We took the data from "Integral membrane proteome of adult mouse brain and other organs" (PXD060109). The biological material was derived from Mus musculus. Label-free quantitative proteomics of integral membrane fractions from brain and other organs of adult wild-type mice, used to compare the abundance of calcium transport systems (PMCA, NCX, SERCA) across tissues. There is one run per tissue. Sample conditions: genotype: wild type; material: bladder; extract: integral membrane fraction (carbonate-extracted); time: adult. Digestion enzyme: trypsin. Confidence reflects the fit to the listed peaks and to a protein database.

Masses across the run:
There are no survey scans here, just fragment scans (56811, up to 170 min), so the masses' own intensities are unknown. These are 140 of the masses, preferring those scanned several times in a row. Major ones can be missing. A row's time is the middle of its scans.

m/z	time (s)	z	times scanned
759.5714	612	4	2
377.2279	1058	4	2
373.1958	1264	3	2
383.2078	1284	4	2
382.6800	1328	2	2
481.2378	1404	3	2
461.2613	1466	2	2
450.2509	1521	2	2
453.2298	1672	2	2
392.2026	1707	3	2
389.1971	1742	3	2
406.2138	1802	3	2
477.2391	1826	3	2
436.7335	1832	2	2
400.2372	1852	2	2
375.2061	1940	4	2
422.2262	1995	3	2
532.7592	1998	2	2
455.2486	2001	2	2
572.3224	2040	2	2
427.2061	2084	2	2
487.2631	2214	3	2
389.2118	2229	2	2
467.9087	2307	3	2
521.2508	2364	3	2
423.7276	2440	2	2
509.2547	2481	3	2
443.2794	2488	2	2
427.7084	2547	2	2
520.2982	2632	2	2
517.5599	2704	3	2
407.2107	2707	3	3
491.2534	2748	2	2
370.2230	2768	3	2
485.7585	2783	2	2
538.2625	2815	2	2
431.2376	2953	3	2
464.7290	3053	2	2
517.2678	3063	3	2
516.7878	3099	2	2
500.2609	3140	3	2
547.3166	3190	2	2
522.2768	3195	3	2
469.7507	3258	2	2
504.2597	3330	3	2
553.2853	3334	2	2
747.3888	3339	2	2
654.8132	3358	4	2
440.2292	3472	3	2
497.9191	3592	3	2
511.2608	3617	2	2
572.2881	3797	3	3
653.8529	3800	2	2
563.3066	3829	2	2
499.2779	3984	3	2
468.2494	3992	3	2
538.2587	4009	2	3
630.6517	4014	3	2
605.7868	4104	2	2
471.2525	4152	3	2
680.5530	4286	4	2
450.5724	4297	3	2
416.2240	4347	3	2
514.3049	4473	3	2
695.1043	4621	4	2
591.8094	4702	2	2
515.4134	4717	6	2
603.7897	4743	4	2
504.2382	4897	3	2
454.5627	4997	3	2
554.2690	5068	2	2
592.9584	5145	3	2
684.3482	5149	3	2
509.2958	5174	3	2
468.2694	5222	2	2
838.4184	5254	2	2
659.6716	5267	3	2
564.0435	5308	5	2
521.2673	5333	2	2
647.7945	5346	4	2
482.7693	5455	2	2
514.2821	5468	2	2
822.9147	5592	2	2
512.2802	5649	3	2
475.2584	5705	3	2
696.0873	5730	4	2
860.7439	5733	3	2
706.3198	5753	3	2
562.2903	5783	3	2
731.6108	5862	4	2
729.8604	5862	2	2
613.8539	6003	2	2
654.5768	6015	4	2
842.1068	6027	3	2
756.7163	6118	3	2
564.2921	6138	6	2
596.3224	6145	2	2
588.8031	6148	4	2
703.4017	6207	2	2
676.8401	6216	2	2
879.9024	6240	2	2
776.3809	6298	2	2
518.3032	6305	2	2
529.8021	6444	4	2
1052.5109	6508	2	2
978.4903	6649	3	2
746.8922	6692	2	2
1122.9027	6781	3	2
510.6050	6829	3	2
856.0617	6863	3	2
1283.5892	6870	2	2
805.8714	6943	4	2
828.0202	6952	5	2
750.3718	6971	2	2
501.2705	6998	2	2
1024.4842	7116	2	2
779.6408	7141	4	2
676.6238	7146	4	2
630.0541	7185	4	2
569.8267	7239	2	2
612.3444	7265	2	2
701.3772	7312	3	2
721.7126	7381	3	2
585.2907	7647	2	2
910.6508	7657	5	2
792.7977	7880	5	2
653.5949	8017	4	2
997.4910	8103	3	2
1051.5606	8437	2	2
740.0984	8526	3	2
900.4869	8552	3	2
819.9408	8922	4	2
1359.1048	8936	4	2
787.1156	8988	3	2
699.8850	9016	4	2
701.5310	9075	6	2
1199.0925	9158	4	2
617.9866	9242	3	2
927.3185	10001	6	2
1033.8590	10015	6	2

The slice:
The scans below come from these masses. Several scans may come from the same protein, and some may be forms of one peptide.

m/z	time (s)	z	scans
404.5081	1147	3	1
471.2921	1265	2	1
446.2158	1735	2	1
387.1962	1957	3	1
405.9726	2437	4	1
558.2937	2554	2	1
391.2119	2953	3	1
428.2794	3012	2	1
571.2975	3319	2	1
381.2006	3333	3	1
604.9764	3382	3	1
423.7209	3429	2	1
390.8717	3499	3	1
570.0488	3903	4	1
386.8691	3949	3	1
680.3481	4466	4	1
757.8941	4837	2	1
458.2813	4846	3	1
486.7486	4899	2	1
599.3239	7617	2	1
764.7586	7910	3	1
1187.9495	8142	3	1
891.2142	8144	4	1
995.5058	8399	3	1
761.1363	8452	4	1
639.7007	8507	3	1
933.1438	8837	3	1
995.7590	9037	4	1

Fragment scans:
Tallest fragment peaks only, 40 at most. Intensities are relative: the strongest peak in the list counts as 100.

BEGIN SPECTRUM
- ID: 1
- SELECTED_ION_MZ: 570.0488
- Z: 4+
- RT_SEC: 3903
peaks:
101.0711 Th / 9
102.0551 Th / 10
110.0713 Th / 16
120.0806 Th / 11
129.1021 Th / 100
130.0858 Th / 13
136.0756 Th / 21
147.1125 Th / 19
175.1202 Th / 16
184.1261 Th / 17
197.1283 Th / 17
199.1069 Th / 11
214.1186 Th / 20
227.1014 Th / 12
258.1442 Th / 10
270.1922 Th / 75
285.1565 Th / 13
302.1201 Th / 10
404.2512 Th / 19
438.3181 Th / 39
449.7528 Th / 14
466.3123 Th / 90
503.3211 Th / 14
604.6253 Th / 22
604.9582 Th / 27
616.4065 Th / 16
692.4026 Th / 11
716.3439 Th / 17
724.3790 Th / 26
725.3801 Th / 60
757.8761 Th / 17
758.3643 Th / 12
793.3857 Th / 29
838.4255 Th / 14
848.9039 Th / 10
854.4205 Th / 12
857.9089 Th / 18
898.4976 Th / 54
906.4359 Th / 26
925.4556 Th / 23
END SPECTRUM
Best hit: RLPVPEAGSHEEETELVKEK, 0.99
Protein: Torsin-1A-interacting protein 2 (Tor1aip2, Q8BYU6)
Fragment ions: 102.0551 immonium E, 110.0713 immonium H, 129.1021 y1-H2O+, 130.0858 y1-NH3+, 147.1125 y1+, 175.1202 b3-H2O++, 184.1261 b3++, 197.1283 PV internal, 199.1069 PE-CO internal, 227.1014 PE internal, 258.1442 y2-H2O+, 270.1922 b2+, 404.2512 y3+, 438.3181 a4+, 466.3123 b4+, 503.3211 y4+, 604.6253 y16+++, 604.9582 y16+++ isotope, 616.4065 y5+, 692.4026 b6+, 716.3439 b13++, 757.8761 y13++, 758.3643 b14-NH3++, 793.3857 y14++, 848.9039 y15-H2O++, 857.9089 y15++, 906.4359 y16++

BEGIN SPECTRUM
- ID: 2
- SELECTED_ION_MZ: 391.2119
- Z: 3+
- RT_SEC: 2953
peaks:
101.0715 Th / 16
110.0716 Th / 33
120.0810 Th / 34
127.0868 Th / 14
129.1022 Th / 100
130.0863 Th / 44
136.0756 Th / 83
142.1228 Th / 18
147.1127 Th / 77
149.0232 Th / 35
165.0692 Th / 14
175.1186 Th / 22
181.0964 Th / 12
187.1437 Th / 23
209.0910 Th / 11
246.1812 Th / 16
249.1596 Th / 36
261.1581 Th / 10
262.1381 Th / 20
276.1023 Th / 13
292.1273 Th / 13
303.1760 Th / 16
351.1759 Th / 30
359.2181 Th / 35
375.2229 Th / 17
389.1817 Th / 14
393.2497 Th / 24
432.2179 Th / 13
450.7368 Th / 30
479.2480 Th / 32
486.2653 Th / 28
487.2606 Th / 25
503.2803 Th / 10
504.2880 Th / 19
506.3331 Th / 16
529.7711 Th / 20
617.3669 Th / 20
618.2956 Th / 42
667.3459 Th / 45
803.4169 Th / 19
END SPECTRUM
Best hit: LTGPGKWEGAR, 0.99
Protein: Flavin-containing monooxygenase 1 (Fmo1, P50285)
Fragment ions: 175.1186 y1+, 187.1437 a2+, 303.1760 y3+, 432.2179 y4+, 450.7368 y8++, 479.2480 y9++, 529.7711 y10++, 618.2956 y5+, 803.4169 y7+

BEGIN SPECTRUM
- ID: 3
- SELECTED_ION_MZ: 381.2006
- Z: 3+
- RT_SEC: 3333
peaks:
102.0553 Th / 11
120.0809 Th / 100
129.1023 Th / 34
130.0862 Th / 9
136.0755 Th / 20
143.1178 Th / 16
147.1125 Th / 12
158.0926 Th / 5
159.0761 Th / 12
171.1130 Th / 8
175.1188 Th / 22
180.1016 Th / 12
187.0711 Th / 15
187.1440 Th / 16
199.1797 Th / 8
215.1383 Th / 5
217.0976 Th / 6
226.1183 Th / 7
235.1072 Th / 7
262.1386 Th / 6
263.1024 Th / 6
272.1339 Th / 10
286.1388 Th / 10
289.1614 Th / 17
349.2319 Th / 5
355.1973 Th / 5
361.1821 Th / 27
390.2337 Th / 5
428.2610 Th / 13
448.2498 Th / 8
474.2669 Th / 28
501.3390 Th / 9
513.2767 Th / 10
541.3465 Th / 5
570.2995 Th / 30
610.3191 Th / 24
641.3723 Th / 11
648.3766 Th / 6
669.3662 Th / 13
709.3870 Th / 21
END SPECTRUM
Best hit: FDAVVGYKDK, 0.99
Protein: Estradiol 17-beta-dehydrogenase 11 (Hsd17b11, Q9EQ06)
Fragment ions: 120.0809 immonium F, 129.1023 y1-H2O+, 130.0862 y1-NH3+, 136.0755 immonium Y, 147.1125 y1+, 235.1072 a2+, 262.1386 y2+, 263.1024 b2+, 286.1388 DAV internal, 355.1973 y6++, 390.2337 y3+, 610.3191 y5+, 709.3870 y6+

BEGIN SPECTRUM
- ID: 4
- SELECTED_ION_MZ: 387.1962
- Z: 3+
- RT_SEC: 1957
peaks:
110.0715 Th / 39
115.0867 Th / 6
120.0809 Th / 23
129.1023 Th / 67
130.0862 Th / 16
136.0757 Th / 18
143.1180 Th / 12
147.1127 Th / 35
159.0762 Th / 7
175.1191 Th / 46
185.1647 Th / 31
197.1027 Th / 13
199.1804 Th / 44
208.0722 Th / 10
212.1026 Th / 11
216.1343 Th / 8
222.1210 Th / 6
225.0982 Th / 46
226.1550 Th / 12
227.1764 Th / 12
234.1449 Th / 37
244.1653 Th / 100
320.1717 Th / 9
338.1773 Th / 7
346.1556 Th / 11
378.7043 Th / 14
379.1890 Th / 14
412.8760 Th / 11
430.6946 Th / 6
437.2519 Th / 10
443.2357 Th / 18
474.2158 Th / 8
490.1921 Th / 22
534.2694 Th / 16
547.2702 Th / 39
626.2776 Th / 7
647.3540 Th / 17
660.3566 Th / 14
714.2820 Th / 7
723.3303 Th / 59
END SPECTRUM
Best hit: VISHPNYDSK, 0.99
Protein: Transmembrane protease serine 2 (Tmprss2, Q9JIQ8)
Fragment ions: 110.0715 immonium H, 129.1023 y1-H2O+, 130.0862 y1-NH3+, 136.0757 immonium Y, 147.1127 y1+, 185.1647 a2+, 216.1343 y2-H2O+, 234.1449 y2+, 430.6946 y7++, 437.2519 b4+, 474.2158 y8++, 490.1921 PNYD internal, 626.2776 y5+, 723.3303 y6+

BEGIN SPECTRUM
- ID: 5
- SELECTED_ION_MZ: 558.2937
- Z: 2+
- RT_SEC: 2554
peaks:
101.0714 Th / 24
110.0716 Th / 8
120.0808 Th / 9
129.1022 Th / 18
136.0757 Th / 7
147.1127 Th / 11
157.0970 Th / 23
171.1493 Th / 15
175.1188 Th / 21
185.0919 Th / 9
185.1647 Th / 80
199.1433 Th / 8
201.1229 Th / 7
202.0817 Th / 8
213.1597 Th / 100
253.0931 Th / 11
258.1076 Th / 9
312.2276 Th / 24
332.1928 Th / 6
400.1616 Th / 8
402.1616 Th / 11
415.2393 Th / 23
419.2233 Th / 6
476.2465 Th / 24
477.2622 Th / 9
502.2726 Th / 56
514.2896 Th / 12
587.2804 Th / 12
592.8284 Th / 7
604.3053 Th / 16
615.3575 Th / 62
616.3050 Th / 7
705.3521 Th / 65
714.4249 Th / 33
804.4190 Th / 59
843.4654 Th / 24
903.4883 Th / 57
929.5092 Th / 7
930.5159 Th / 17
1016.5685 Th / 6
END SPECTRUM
Best hit: GSQEVLGQAAR, 0.99
Protein: Man(5)GlcNAc(2)-PP-dolichol translocation protein RFT1 (Rft1, Q8C3B8)
Fragment ions: 101.0714 immonium Q, 175.1188 y1+, 402.1616 b4+, 477.2622 y9-H2O++, 502.2726 y5+, 615.3575 y6+, 714.4249 y7+, 843.4654 y8+
Probable second peptide in the scan: VLVVTQGSNAK (2+, m/z 558.32): 147.1127 y1+, 213.1597 b2+, 312.2276 b3+, 332.1928 y3+, 419.2233 y4+, 476.2465 y5+, 604.3053 y6+, 705.3521 y7+, 804.4190 y8+, 903.4883 y9+, 1016.5685 y10+

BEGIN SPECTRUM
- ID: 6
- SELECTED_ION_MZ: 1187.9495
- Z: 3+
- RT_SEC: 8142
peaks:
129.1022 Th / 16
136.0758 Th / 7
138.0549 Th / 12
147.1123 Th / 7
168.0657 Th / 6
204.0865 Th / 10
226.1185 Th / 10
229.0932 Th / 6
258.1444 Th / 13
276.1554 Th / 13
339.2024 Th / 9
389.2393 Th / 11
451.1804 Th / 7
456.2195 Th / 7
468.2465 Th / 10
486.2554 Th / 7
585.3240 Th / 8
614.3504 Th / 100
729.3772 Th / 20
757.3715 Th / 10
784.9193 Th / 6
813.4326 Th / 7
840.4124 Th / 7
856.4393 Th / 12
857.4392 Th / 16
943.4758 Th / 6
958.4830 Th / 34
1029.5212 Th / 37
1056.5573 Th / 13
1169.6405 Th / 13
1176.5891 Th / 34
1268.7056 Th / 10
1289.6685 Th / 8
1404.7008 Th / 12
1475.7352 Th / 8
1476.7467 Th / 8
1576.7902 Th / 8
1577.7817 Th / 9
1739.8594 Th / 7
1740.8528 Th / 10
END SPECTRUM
Best hit: VKEEVGDVSILVNNAGVVYTADLFATQDPQIEK, 0.99
Protein: Estradiol 17-beta-dehydrogenase 11 (Hsd17b11, Q9EQ06)
Fragment ions: 129.1022 y1-H2O+, 136.0758 immonium Y, 147.1123 y1+, 226.1185 PQ internal, 229.0932 NN internal, 258.1444 y2-H2O+, 276.1554 y2+, 339.2024 b3-H2O+, 389.2393 y3+, 451.1804 YTAD internal, 468.2465 b4-H2O+, 486.2554 b4+, 585.3240 b5+, 614.3504 y5+, 729.3772 y6+, 757.3715 b7+, 840.4124 y7-NH3+, 856.4393 b8+, 857.4392 y7+, 943.4758 b9+, 958.4830 y8+, 1029.5212 y9+, 1056.5573 b10+, 1169.6405 b11+, 1176.5891 y10+, 1268.7056 b12+, 1289.6685 y11+, 1404.7008 y12+, 1475.7352 y13+, 1476.7467 y13+ isotope, 1576.7902 y14+, 1577.7817 y14+ isotope, 1739.8594 y15+, 1740.8528 y15+ isotope

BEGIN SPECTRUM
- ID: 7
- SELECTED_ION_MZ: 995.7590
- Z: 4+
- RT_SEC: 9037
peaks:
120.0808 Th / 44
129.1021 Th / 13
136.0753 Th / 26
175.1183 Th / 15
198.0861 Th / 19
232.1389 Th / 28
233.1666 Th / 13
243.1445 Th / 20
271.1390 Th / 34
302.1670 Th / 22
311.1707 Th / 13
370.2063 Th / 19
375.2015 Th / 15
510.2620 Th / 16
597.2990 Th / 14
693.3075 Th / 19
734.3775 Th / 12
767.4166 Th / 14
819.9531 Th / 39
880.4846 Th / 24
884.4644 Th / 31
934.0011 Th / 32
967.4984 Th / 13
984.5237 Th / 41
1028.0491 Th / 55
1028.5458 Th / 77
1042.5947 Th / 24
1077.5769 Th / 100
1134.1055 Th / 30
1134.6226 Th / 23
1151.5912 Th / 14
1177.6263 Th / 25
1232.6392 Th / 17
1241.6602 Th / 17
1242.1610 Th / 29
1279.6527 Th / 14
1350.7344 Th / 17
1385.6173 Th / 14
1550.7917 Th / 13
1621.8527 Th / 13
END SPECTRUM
Best hit: VFQSNANYAENFIQSIVSTVEPALRQEATLVVGGDGR, 0.90
Protein: Phosphoglucomutase-1 (Pgm1, Q9D0F9)
Fragment ions: 120.0808 immonium F, 136.0753 immonium Y, 175.1183 y1+, 232.1389 y2+, 375.2015 b3+, 819.9531 y16++, 884.4644 y17++, 934.0011 y18++, 984.5237 y19++, 1028.0491 y20++, 1028.5458 y20++ isotope, 1077.5769 y21++, 1134.1055 y22++, 1177.6263 y23++, 1232.6392 y24-H2O++, 1241.6602 y24++, 1242.1610 y24++ isotope, 1385.6173 b12+, 1621.8527 y16-NH3+

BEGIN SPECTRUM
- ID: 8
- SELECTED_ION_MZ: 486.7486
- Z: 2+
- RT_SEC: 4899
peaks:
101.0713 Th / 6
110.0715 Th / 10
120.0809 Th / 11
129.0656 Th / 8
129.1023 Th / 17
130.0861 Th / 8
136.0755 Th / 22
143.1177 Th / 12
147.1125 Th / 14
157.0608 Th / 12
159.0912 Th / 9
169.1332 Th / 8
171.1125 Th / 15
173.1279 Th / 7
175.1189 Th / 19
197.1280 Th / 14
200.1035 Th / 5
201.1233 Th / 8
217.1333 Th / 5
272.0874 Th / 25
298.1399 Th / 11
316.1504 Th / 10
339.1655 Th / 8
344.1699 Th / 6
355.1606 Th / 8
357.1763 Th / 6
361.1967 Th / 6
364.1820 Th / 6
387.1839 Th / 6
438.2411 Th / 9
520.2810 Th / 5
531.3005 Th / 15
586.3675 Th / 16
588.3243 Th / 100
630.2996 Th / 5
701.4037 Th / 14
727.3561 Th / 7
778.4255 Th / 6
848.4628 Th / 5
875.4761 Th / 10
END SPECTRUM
Best hit: SS[Dehydrated]DLGGLWR, 0.35; S[Dehydrated]SDLGGLWR, 0.35; SSD[Dehydrated]LGGLWR, 0.15
The peaks do not settle the modification site.
Protein: Flavin-containing monooxygenase 1 (Fmo1, P50285)
Fragment ions for the leading candidate: 129.0656 a2+, 143.1177 LG-CO internal, 157.0608 b2+, 159.0912 immonium W, 171.1125 LG internal, 175.1189 y1+, 272.0874 b3+, 298.1399 S[Dehydrated]DL internal, 344.1699 y2-NH3+, 355.1606 S[Dehydrated]DLG internal, 361.1967 y2+, 531.3005 y4+, 588.3243 y5+, 701.4037 y6+

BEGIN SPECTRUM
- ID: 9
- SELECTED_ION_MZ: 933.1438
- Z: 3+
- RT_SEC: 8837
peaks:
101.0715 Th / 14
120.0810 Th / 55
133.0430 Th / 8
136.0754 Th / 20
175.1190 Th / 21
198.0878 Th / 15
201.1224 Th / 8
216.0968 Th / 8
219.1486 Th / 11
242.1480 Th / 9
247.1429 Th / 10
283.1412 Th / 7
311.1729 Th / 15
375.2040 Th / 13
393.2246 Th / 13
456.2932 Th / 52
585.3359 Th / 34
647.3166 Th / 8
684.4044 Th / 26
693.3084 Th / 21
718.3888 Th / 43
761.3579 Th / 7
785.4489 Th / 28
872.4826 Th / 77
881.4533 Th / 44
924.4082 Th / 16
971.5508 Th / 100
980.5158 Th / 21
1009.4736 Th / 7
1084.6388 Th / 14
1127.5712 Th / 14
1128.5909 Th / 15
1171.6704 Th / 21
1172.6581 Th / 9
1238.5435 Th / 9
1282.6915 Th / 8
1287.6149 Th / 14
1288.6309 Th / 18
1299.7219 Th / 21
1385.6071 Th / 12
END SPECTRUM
Compared with scan 7, the neutral mass is about 1182.60 Da lighter. Shared peaks include that scan's b3+, b12+ and y1+. Shifted by that mass, divided by the ion's charge: scan 7's y19++ to 393.2246 (y7++ here).
Best hit: VFQSNANYAENFIQSIVSTVEPALR, 0.99
Protein: Phosphoglucomutase-1 (Pgm1, Q9D0F9)
Fragment ions: 101.0715 immonium Q, 120.0810 immonium F, 136.0754 immonium Y, 175.1190 y1+, 198.0878 QS-H2O internal, 201.1224 SI internal, 216.0968 QS internal, 219.1486 a2+, 242.1480 IQ internal, 247.1429 b2+, 375.2040 b3+, 393.2246 y7++, 456.2932 y4+, 585.3359 y5+, 647.3166 b6+, 684.4044 y6+, 761.3579 b7+, 785.4489 y7+, 872.4826 y8+, 924.4082 b8+, 971.5508 y9+, 1084.6388 y10+, 1171.6704 y11+, 1238.5435 b11+, 1282.6915 y12-NH3+, 1299.7219 y12+, 1385.6071 b12+
Probable second peptide in the scan: YFAGNLASGGAAGATSLC[Carbamidomethyl]FVYPLDFAR (3+, m/z 932.79): 718.3888 y6+, 881.4533 y7+, 980.5158 y8+, 1009.4736 b11+, 1287.6149 y10+

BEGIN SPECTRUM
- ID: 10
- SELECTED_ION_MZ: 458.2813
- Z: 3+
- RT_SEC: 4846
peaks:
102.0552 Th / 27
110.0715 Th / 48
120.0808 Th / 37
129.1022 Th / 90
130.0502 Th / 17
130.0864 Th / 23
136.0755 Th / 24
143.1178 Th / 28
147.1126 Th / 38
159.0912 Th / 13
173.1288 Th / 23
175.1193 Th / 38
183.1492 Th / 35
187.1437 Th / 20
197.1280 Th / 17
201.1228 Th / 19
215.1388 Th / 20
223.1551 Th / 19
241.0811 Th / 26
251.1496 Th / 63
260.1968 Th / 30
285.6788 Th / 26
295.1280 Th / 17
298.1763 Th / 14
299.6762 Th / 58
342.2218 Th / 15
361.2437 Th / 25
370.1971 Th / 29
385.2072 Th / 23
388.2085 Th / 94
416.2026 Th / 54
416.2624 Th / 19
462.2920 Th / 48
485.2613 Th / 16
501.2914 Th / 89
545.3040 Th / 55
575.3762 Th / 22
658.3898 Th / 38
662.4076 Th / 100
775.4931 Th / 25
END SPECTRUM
Best hit: LHHLPLSLTTLK, 0.99
Protein: Leucine-rich repeat-containing protein 1 (Lrrc1, Q80VQ1)
Fragment ions: 110.0715 immonium H, 129.1022 y1-H2O+, 130.0864 y1-NH3+, 147.1126 y1+, 173.1288 LS-CO internal, 187.1437 LT-CO internal, 197.1280 LT-H2O internal, 201.1228 LS internal, 215.1388 LT internal, 223.1551 a2+, 251.1496 b2+, 260.1968 y2+, 298.1763 PLS internal, 299.6762 b5++, 361.2437 y3+, 370.1971 b3-H2O+, 388.2085 b3+, 462.2920 y4+, 485.2613 HHLP internal, 501.2914 b4+, 575.3762 y5+, 662.4076 y6+, 775.4931 y7+

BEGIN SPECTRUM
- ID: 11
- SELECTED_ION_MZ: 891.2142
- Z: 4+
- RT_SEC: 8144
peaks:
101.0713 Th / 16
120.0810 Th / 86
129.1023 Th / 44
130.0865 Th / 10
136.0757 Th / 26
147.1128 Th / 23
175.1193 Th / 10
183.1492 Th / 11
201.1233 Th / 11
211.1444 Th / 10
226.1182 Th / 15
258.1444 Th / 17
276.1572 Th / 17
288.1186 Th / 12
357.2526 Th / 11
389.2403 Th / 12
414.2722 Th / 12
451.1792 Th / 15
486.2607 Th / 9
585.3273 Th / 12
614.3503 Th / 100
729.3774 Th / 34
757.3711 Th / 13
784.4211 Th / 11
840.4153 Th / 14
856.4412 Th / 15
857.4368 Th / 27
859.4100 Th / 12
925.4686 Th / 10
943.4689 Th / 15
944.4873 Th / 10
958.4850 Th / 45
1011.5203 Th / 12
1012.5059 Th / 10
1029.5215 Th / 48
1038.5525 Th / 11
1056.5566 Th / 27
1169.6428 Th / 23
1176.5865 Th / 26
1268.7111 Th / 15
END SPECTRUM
Same neutral mass as scan 6, at another charge and at about the same time. Recurring here: that scan's y2+, y3+, y5+, y6+, y7+, y8+, y9+ and y10+.
Best hit: VKEEVGDVSILVNNAGVVYTADLFATQDPQIEK, 0.99
Protein: Estradiol 17-beta-dehydrogenase 11 (Hsd17b11, Q9EQ06)
Fragment ions: 101.0713 immonium Q, 120.0810 immonium F, 129.1023 y1-H2O+, 130.0865 y1-NH3+, 136.0757 immonium Y, 147.1128 y1+, 201.1233 SI internal, 211.1444 b2-NH3+, 226.1182 PQ internal, 258.1444 y2-H2O+, 276.1572 y2+, 288.1186 TAD internal, 389.2403 y3+, 451.1792 YTAD internal, 486.2607 b4+, 585.3273 b5+, 614.3503 y5+, 729.3774 y6+, 757.3711 b7+, 784.4211 b15++, 840.4153 y7-NH3+, 856.4412 b8+, 857.4368 y7+, 925.4686 b9-H2O+, 943.4689 b9+, 958.4850 y8+, 1011.5203 y9-H2O+, 1029.5215 y9+, 1038.5525 b10-H2O+, 1056.5566 b10+, 1169.6428 b11+, 1176.5865 y10+, 1268.7111 b12+

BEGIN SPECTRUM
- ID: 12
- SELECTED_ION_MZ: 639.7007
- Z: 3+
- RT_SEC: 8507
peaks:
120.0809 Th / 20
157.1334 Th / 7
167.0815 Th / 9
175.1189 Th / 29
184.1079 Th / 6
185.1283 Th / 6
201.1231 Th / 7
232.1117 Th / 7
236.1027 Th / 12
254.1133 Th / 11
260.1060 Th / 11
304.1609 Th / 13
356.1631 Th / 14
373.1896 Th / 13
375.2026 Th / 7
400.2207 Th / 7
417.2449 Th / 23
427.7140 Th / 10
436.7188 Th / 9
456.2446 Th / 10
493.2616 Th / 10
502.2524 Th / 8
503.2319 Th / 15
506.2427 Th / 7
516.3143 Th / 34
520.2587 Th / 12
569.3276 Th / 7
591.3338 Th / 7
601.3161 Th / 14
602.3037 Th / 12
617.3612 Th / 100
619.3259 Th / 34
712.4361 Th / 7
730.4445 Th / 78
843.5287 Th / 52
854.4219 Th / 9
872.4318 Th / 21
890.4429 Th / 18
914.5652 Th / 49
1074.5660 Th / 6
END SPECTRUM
Best hit: QMIFVPSSIALLTVLER, 0.99
Protein: Estradiol 17-beta-dehydrogenase 11 (Hsd17b11, Q9EQ06)
Fragment ions: 120.0809 immonium F, 157.1334 IA-CO internal, 175.1189 y1+, 185.1283 IA internal, 201.1231 SI internal, 232.1117 a2+, 260.1060 b2+, 304.1609 y2+, 356.1631 b3-NH3+, 373.1896 b3+, 400.2207 y3-NH3+, 417.2449 y3+, 456.2446 PSSIA internal, 502.2524 b4-H2O+, 503.2319 b4-NH3+, 516.3143 y4+, 520.2587 b4+, 569.3276 PSSIAL internal, 591.3338 a5+, 601.3161 b5-H2O+, 602.3037 b5-NH3+, 617.3612 y5+, 619.3259 b5+, 712.4361 y6-H2O+, 730.4445 y6+, 843.5287 y7+, 872.4318 b8-H2O+, 890.4429 b8+, 914.5652 y8+, 1074.5660 b10+

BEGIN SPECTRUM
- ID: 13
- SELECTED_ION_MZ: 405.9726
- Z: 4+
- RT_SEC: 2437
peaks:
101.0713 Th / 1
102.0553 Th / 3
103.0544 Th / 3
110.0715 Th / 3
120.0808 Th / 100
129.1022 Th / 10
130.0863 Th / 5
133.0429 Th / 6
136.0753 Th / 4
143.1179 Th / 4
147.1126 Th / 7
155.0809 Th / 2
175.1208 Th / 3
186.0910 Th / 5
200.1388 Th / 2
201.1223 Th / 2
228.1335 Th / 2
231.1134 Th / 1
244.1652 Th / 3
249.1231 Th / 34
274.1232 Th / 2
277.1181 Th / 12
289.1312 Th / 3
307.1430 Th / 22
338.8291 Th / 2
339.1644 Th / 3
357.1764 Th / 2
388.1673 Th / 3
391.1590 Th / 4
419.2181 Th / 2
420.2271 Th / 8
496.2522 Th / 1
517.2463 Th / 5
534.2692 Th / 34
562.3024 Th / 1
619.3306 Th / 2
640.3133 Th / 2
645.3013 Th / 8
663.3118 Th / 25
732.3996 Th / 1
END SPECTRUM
Best hit: ITTQASTSVIHTHPK, 0.60
Protein: Transmembrane protease serine 2 (Tmprss2, Q9JIQ8), if the peptide is right
Fragment ions: 101.0713 immonium Q, 110.0715 immonium H, 129.1022 y1-H2O+, 130.0863 y1-NH3+, 147.1126 y1+, 244.1652 y2+, 619.3306 y5+

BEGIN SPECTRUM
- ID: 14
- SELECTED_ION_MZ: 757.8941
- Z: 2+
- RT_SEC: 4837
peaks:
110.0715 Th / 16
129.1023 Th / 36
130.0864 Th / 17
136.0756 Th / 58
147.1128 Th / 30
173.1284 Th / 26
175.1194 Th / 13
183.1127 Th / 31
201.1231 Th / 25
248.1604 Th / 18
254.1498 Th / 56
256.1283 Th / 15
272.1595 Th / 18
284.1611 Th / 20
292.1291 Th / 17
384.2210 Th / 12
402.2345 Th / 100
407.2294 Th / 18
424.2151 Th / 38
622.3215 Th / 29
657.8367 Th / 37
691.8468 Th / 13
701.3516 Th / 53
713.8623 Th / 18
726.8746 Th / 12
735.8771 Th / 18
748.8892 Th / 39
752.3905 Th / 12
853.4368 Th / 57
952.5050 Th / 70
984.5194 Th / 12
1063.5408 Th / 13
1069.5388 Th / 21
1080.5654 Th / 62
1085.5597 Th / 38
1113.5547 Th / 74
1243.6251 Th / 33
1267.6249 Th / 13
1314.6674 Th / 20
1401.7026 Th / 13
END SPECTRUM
Best hit: ISAWEGRREASPR, 0.85
Protein: DENN domain-containing protein 2B (Dennd2b, Q924W7)
Fragment ions: 173.1284 a2+, 175.1194 y1+, 183.1127 b2-H2O+, 201.1231 b2+, 254.1498 b3-H2O+, 256.1283 ASP internal, 272.1595 b3+, 622.3215 b11++, 657.8367 y11++, 701.3516 y12++, 748.8892 p-H2O++, 1085.5597 b9+, 1243.6251 b11+, 1314.6674 y11+, 1401.7026 y12+

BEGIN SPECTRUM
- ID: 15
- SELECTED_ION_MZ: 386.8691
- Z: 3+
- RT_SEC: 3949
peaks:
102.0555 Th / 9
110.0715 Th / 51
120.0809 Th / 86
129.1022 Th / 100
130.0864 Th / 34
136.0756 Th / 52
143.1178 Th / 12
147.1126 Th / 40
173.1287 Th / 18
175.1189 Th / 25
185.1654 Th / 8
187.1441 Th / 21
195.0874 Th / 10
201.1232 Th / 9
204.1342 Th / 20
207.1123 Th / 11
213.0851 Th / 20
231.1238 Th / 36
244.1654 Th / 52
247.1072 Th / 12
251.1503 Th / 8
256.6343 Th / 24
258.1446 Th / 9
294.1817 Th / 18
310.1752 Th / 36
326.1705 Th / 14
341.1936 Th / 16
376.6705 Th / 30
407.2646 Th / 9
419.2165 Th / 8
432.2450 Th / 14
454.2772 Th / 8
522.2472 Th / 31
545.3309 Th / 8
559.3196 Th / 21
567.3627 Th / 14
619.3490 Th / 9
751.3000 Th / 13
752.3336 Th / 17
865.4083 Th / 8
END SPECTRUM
Best hit: [Gln->pyro-Glu]-QYKHPDIFK, 0.98
Protein: Flavin-containing monooxygenase 1 (Fmo1, P50285)
Fragment ions: 110.0715 immonium H, 120.0809 immonium F, 129.1022 y1-H2O+, 130.0864 y1-NH3+, 136.0756 immonium Y, 147.1126 y1+, 204.1342 y3++, 213.0851 PD internal, 247.1072 a2+, 294.1817 y2+, 310.1752 y5++, 326.1705 PDI internal, 376.6705 b6++, 407.2646 y3+, 522.2472 b4-H2O+, 619.3490 y5+, 752.3336 b6+, 865.4083 b7+

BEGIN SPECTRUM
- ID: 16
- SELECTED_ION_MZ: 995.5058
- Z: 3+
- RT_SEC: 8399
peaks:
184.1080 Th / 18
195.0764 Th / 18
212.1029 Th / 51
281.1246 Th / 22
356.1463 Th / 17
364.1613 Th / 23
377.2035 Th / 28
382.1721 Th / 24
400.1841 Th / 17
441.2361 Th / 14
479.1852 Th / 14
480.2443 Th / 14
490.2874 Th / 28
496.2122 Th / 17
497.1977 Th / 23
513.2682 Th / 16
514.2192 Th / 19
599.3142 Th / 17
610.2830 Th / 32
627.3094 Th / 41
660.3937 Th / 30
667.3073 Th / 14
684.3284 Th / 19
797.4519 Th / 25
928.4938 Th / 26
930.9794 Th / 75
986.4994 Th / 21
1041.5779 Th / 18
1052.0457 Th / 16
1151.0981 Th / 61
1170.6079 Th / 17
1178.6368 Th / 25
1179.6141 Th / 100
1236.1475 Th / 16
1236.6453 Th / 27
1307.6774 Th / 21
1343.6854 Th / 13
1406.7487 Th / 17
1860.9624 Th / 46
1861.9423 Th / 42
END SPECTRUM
Best hit: NPSTNLGPTLEPEEVVEHLMHGILTEK, 0.99
Protein: Estradiol 17-beta-dehydrogenase 11 (Hsd17b11, Q9EQ06)
Fragment ions: 184.1080 a2+, 195.0764 b2-NH3+, 212.1029 b2+, 281.1246 b3-H2O+, 356.1463 EPE internal, 377.2035 y3+, 382.1721 b4-H2O+, 400.1841 b4+, 441.2361 PTLE internal, 490.2874 y4+, 496.2122 b5-H2O+, 497.1977 b5-NH3+, 513.2682 PSTNL internal, 599.3142 a6+, 610.2830 b6-NH3+, 627.3094 b6+, 660.3937 y6+, 667.3073 b7-NH3+, 684.3284 b7+, 797.4519 y7+, 928.4938 y8+, 930.9794 y16++, 986.4994 y17-H2O++, 1041.5779 y9+, 1052.0457 y18++, 1151.0981 y20++, 1170.6079 y21-H2O++, 1178.6368 y10+, 1179.6141 y21++, 1236.1475 y22++, 1236.6453 y22++ isotope, 1307.6774 y11+, 1343.6854 y24++, 1406.7487 y12+, 1860.9624 y16+

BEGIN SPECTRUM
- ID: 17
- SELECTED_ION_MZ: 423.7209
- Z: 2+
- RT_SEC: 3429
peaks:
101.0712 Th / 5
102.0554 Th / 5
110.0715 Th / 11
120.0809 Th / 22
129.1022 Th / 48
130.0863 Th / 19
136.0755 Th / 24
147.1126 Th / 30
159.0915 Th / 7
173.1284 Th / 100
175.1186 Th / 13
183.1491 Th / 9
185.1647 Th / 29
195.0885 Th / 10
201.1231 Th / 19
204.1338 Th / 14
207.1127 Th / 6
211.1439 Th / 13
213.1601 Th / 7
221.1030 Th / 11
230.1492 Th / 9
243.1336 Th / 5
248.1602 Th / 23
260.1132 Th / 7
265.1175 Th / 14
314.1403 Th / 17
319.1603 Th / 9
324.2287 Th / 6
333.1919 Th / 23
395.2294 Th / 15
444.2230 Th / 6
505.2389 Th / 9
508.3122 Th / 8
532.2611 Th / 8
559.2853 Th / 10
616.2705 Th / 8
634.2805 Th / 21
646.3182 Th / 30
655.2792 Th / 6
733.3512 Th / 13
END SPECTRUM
Best hit: SISPEWK, 0.75
Protein: Unconventional myosin-Ic (Myo1c, Q9WTI7), if the peptide is right
Fragment ions: 102.0554 immonium E, 129.1022 y1-H2O+, 130.0863 y1-NH3+, 147.1126 y1+, 159.0915 immonium W, 173.1284 a2+, 201.1231 b2+, 333.1919 y2+, 444.2230 y3-H2O+, 559.2853 y4+, 646.3182 y5+

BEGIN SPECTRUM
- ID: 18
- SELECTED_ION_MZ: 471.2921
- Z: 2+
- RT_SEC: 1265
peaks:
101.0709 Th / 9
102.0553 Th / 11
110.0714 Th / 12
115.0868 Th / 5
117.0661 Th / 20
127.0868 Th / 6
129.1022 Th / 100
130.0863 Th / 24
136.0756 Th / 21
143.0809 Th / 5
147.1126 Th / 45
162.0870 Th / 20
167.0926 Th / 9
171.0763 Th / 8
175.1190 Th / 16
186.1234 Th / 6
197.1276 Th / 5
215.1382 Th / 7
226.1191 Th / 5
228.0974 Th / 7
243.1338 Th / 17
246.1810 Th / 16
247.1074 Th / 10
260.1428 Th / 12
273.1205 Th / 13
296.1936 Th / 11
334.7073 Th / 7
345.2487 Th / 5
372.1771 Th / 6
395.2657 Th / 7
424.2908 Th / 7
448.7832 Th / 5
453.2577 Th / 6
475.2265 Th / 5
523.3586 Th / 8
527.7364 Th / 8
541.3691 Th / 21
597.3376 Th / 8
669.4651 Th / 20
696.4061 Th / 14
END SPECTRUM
Best hit: [Carbamidomethyl]-SQKPVVVK, 0.70
Protein: Large ribosomal subunit protein eL28 (Rpl28, P41105), if the peptide is right
Fragment ions: 101.0709 immonium Q, 117.0661 a1+, 129.1022 y1-H2O+, 130.0863 y1-NH3+, 147.1126 y1+, 246.1810 y2+, 273.1205 b2+, 345.2487 y3+, 395.2657 PVVV internal, 424.2908 KPVV internal, 541.3691 y5+, 597.3376 b5+, 669.4651 y6+, 696.4061 b6+

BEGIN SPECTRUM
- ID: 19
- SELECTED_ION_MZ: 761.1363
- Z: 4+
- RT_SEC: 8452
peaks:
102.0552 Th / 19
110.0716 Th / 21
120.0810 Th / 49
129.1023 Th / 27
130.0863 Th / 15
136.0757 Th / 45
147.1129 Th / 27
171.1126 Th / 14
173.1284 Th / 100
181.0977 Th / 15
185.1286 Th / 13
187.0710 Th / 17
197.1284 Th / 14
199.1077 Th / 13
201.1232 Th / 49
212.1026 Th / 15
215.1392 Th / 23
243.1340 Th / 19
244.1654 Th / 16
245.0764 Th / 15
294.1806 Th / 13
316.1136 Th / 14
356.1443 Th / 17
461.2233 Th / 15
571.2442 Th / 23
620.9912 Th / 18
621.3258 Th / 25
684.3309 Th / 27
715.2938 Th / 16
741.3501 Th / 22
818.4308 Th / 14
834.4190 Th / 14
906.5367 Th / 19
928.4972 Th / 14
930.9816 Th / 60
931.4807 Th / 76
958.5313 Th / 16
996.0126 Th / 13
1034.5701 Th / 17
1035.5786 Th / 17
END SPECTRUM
Best hit: no confident match

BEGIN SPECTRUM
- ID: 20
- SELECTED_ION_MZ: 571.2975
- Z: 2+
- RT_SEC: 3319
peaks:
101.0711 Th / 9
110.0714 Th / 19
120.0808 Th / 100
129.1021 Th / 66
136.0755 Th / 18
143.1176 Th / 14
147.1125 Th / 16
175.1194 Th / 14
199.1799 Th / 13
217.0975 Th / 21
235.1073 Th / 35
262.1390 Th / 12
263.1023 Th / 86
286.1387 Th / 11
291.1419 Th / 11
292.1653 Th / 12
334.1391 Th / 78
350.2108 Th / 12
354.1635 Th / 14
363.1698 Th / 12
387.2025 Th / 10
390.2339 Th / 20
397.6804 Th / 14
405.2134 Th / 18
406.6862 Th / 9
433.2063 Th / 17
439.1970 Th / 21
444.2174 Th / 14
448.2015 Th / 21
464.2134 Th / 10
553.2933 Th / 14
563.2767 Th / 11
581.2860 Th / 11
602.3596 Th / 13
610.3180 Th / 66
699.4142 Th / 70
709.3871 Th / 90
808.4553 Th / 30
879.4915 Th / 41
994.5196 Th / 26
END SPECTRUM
Same neutral mass as scan 3, in a different charge state and at about the same time. Shared peaks include scan 3's b2+, y1+, y2+, y3+, y5+ and y6+.
Best hit: FDAVVGYKDK, 0.99
Protein: Estradiol 17-beta-dehydrogenase 11 (Hsd17b11, Q9EQ06)
Fragment ions: 120.0808 immonium F, 129.1021 y1-H2O+, 136.0755 immonium Y, 147.1125 y1+, 235.1073 a2+, 262.1390 y2+, 263.1023 b2+, 286.1387 DAV internal, 292.1653 YK internal, 334.1391 b3+, 390.2339 y3+, 405.2134 a4+, 433.2063 b4+, 464.2134 GYKD internal, 553.2933 y4+, 610.3180 y5+, 709.3871 y6+, 808.4553 y7+, 879.4915 y8+, 994.5196 y9+

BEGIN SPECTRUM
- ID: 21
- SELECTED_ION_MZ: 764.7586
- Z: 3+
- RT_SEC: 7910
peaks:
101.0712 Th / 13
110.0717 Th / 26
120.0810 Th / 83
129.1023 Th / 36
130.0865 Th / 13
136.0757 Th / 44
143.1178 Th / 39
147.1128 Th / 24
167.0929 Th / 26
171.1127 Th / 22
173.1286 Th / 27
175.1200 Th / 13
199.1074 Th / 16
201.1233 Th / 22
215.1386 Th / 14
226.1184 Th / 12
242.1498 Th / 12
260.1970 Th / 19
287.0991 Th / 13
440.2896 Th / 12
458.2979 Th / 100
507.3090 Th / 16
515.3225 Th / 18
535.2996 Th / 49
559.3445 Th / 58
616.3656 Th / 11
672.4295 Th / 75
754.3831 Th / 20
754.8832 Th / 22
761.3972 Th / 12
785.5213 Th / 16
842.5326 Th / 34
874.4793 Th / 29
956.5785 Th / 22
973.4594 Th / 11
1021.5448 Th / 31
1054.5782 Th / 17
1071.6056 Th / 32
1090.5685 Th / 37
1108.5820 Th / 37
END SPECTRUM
Best hit: GIAVH[Carbamidomethyl]PELFSIDNGLLTPTLK, 0.70
Protein: Long-chain-fatty-acid--CoA ligase 1 (Acsl1, P41216), if the peptide is right
Fragment ions: 110.0717 immonium H, 120.0810 immonium F, 129.1023 y1-H2O+, 130.0865 y1-NH3+, 143.1178 a2+, 147.1128 y1+, 171.1127 b2+, 173.1286 SI-CO internal, 199.1074 TP internal, 201.1233 SI internal, 215.1386 LT internal, 242.1498 b3+, 260.1970 y2+, 287.0991 DNG internal, 440.2896 y4-H2O+, 458.2979 y4+, 535.2996 b5+, 559.3445 y5+, 672.4295 y6+, 754.3831 b14++, 754.8832 b14++ isotope, 761.3972 b7+, 785.5213 y7+, 842.5326 y8+, 874.4793 b8+, 956.5785 y9+, 1021.5448 b9+, 1054.5782 y10-NH3+, 1071.6056 y10+, 1090.5685 b10-H2O+, 1108.5820 b10+

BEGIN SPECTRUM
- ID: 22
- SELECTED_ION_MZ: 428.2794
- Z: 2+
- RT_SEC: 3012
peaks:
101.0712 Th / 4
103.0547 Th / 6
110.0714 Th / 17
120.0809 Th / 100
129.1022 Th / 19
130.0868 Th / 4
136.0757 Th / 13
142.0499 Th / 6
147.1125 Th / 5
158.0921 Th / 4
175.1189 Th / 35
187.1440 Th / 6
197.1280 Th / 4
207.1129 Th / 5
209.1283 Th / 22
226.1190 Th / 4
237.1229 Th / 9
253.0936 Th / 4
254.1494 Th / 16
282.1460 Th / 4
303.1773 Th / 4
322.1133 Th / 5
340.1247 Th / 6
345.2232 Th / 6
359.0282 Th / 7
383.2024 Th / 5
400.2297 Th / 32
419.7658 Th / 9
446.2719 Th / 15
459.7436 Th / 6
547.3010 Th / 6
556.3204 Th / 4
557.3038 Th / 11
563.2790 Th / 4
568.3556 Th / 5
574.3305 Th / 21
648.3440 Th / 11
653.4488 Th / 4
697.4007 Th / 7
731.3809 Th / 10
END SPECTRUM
Best hit: RLANLIR, 0.65
Protein: GPI-anchor transamidase component PIGT (Pigt, Q8BXQ2), if the peptide is right
Fragment ions: 158.0921 y1-NH3+, 175.1189 y1+, 419.7658 p-NH3++, 568.3556 b5+

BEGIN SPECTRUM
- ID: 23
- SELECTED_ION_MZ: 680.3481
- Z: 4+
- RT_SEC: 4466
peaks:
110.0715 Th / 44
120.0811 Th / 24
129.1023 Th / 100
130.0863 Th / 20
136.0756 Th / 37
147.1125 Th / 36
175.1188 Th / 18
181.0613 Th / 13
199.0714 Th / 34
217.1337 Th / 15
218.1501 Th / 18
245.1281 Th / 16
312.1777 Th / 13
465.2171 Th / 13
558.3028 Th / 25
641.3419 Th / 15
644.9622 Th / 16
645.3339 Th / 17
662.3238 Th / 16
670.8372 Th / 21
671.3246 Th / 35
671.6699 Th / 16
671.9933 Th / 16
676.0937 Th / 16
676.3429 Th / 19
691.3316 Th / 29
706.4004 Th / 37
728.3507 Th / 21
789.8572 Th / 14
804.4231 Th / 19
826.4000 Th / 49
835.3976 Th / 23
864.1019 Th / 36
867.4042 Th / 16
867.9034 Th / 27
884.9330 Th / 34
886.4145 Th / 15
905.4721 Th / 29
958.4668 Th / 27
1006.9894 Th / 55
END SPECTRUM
Best hit: KLGAQAHPFVVDC[Carbamidomethyl]SQR[Methyl]EEIYSAAK, 0.15; KLGAQAHPFVVDC[Carbamidomethyl]SQRE[Methyl]EIYSAAK, 0.10; KLGAQAHPFVVDC[Carbamidomethyl]SQREE[Methyl]IYSAAK, 0.10
The peaks do not settle the modification site.
Protein: Estradiol 17-beta-dehydrogenase 11 (Hsd17b11, Q9EQ06), if the peptide is right
Fragment ions for the leading candidate: 110.0715 immonium H, 120.0811 immonium F, 129.1023 y1-H2O+, 130.0863 y1-NH3+, 136.0756 immonium Y, 147.1125 y1+, 217.1337 PF-CO internal, 218.1501 y2+, 245.1281 PF internal, 671.6699 y17+++, 676.0937 p-NH3++++, 676.3429 p-NH3++++ isotope, 706.4004 b7+, 728.3507 y12++, 826.4000 y22+++, 835.3976 y14++, 864.1019 y23+++, 884.9330 y15++, 958.4668 y16++, 1006.9894 y17++

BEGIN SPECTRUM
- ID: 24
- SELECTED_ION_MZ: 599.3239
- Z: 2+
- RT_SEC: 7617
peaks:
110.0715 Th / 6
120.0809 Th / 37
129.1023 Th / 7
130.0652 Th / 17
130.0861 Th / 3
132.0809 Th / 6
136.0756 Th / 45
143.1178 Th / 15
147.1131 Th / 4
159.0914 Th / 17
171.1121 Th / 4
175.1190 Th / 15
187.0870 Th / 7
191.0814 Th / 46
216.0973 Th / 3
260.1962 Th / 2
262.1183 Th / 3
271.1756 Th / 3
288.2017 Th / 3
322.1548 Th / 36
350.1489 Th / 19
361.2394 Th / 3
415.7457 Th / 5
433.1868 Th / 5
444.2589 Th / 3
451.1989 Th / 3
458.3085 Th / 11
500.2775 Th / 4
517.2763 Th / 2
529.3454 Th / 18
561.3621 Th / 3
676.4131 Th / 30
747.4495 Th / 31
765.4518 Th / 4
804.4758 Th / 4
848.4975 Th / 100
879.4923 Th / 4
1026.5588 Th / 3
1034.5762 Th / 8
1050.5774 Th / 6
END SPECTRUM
Best hit: YWTAFAGILR, 0.99
Protein: Transmembrane protease serine 2 (Tmprss2, Q9JIQ8)
Fragment ions: 120.0809 immonium F, 136.0756 immonium Y, 143.1178 GI-CO internal, 159.0914 immonium W, 171.1121 GI internal, 175.1190 y1+, 271.1756 y2-NH3+, 288.2017 y2+, 322.1548 a2+, 350.1489 b2+, 415.7457 y8-H2O++, 433.1868 b3-H2O+, 451.1989 b3+, 458.3085 y4+, 529.3454 y5+, 676.4131 y6+, 747.4495 y7+, 848.4975 y8+, 1034.5762 y9+

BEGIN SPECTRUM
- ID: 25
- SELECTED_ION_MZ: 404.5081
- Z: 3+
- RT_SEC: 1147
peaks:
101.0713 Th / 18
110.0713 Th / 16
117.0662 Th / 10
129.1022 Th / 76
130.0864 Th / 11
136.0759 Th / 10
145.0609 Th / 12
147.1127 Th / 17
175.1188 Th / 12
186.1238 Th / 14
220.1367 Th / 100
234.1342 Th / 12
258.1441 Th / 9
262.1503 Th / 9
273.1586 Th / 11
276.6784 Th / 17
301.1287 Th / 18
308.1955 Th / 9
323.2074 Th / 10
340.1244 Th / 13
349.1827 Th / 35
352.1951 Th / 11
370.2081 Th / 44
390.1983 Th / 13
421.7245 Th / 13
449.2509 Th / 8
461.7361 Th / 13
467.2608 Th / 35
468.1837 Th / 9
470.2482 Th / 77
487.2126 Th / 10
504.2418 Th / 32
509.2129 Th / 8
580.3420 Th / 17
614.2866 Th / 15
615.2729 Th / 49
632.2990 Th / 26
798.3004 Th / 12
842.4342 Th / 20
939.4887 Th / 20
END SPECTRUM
Best hit: LYHSDSC[Carbamidomethyl]SSR, 0.90
Protein: Transmembrane protease serine 2 (Tmprss2, Q9JIQ8)
Fragment ions: 110.0713 immonium H, 136.0759 immonium Y, 175.1188 y1+, 262.1503 y2+, 349.1827 y3+, 468.1837 y8++, 509.2129 y4+, 798.3004 y7+
Probable second peptide in the scan: SGKPPLQNNEK (3+, m/z 404.55): 145.0609 b2+, 147.1127 y1+, 370.2081 b4+, 390.1983 y3+, 467.2608 b5+, 504.2418 y4+, 580.3420 b6+, 632.2990 y5+, 842.4342 y7+, 939.4887 y8+

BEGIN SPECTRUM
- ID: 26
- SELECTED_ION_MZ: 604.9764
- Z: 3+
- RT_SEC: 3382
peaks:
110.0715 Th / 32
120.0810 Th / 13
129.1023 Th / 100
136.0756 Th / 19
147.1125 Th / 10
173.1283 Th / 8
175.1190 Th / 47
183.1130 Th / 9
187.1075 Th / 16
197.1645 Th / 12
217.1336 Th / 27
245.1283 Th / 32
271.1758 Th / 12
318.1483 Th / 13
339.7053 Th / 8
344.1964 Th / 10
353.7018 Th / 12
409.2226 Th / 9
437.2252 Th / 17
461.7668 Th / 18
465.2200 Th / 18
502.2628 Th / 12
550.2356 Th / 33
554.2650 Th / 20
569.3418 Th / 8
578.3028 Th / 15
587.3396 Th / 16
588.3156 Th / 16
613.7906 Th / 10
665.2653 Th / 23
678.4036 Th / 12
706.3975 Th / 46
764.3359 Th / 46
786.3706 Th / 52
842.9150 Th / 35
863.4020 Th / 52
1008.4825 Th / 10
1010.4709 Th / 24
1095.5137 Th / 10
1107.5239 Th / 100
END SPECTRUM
Best hit: KLGAQAHPFVVDC[Carbamidomethyl]SQR, 0.99
Protein: Estradiol 17-beta-dehydrogenase 11 (Hsd17b11, Q9EQ06)
Fragment ions: 110.0715 immonium H, 120.0810 immonium F, 175.1190 y1+, 217.1336 PF-CO internal, 245.1283 PF internal, 344.1964 PFV internal, 353.7018 b7++, 550.2356 y4+, 554.2650 y9++, 569.3418 b6+, 613.7906 y10-H2O++, 665.2653 y5+, 678.4036 a7+, 706.3975 b7+, 764.3359 y6+, 786.3706 y14++, 842.9150 y15++, 863.4020 y7+, 1010.4709 y8+, 1107.5239 y9+

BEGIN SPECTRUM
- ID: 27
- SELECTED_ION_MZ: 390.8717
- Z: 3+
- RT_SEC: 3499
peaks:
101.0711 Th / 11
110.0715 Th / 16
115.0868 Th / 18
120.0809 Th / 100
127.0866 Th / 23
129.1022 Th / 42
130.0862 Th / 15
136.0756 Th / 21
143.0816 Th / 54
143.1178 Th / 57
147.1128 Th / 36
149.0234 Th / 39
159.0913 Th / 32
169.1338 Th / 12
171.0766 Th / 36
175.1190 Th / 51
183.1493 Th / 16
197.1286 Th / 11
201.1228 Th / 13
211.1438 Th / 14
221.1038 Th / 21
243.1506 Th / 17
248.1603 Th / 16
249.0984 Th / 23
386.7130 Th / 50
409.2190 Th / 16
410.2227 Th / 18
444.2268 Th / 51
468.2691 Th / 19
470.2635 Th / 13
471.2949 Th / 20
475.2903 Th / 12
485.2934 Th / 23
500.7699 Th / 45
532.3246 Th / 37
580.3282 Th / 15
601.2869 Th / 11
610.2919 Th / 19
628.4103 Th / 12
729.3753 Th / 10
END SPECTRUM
Best hit: unknown

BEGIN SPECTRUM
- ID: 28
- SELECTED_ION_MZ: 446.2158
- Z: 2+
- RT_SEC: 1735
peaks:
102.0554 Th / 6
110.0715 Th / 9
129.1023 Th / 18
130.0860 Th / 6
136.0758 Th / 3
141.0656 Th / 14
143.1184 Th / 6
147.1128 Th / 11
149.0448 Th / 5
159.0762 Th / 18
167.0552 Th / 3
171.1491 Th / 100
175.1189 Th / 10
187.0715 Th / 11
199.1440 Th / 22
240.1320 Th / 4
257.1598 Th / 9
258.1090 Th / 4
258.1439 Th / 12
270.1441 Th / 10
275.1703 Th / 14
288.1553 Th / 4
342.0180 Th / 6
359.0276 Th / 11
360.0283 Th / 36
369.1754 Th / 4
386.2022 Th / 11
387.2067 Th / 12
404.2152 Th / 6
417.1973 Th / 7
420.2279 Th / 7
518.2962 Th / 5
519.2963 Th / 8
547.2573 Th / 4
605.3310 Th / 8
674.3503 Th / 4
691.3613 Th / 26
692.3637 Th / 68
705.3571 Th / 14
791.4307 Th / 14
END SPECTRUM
Best hit: GEGEIC[Carbamidomethyl]VK, 0.35; GEGEVC[Propionamide]VK, 0.25
The fragments do not clearly separate these candidates.
Fragment ions for the leading candidate: 102.0554 immonium E, 129.1023 y1-H2O+, 130.0860 y1-NH3+, 147.1128 y1+, 159.0762 a2+, 187.0715 b2+, 519.2963 y4+, 705.3571 y6+

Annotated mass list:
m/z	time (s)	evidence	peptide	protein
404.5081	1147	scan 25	LYHSDSC[Carbamidomethyl]SSR	Tmprss2
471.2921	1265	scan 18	[Carbamidomethyl]-SQKPVVVK (uncertain)	Rpl28, if the peptide is right
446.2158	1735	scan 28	GEGEIC[Carbamidomethyl]VK (only a guess)	-
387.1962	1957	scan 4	VISHPNYDSK	Tmprss2
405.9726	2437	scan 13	ITTQASTSVIHTHPK (uncertain)	Tmprss2, if the peptide is right
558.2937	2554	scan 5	GSQEVLGQAAR	Rft1
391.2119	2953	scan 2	LTGPGKWEGAR	Fmo1
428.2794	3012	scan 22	RLANLIR (uncertain)	Pigt, if the peptide is right
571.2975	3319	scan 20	FDAVVGYKDK	Hsd17b11
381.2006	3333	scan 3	FDAVVGYKDK	Hsd17b11
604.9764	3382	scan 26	KLGAQAHPFVVDC[Carbamidomethyl]SQR	Hsd17b11
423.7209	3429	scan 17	SISPEWK (uncertain)	Myo1c, if the peptide is right
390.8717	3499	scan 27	unknown	-
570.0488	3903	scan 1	RLPVPEAGSHEEETELVKEK	Tor1aip2
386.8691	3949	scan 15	[Gln->pyro-Glu]-QYKHPDIFK	Fmo1
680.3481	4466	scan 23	KLGAQAHPFVVDC[Carbamidomethyl]SQR[Methyl]EEIYSAAK (only a guess)	Hsd17b11, if the peptide is right
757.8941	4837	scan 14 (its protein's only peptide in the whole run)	ISAWEGRREASPR	Dennd2b (rests on one peptide)
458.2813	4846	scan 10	LHHLPLSLTTLK	Lrrc1
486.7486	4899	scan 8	SS[Dehydrated]DLGGLWR (site uncertain)	Fmo1
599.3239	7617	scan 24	YWTAFAGILR	Tmprss2
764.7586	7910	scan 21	GIAVH[Carbamidomethyl]PELFSIDNGLLTPTLK (uncertain)	Acsl1, if the peptide is right
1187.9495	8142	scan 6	VKEEVGDVSILVNNAGVVYTADLFATQDPQIEK	Hsd17b11
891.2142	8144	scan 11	VKEEVGDVSILVNNAGVVYTADLFATQDPQIEK	Hsd17b11
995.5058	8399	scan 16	NPSTNLGPTLEPEEVVEHLMHGILTEK	Hsd17b11
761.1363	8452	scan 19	unknown	-
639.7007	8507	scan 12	QMIFVPSSIALLTVLER	Hsd17b11
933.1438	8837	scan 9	VFQSNANYAENFIQSIVSTVEPALR	Pgm1
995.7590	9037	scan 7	VFQSNANYAENFIQSIVSTVEPALRQEATLVVGGDGR	Pgm1

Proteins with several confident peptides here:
- Scans 2, 8 and 15: 3 peptides of Flavin-containing monooxygenase 1 (Fmo1, P50285). These scans cover residues 34-42, 175-183 and 475-485 of its 532 residues.
- Scans 3, 6, 11, 12, 16, 20 and 26: 5 peptides of Estradiol 17-beta-dehydrogenase 11 (Hsd17b11, Q9EQ06). These scans cover residues 82-97, 107-139, 228-271 and 289-298 of its 298 residues. Scan 23 may belong here too.
- Scans 4, 24 and 25: 3 peptides of Transmembrane protease serine 2 (Tmprss2, Q9JIQ8). These scans cover residues 224-233, 305-314 and 329-338 of its 490 residues. Scan 13 may belong here too.
- Scans 7 and 9: 2 peptides of Phosphoglucomutase-1 (Pgm1, Q9D0F9). These scans cover residues 28-64 of its 562 residues.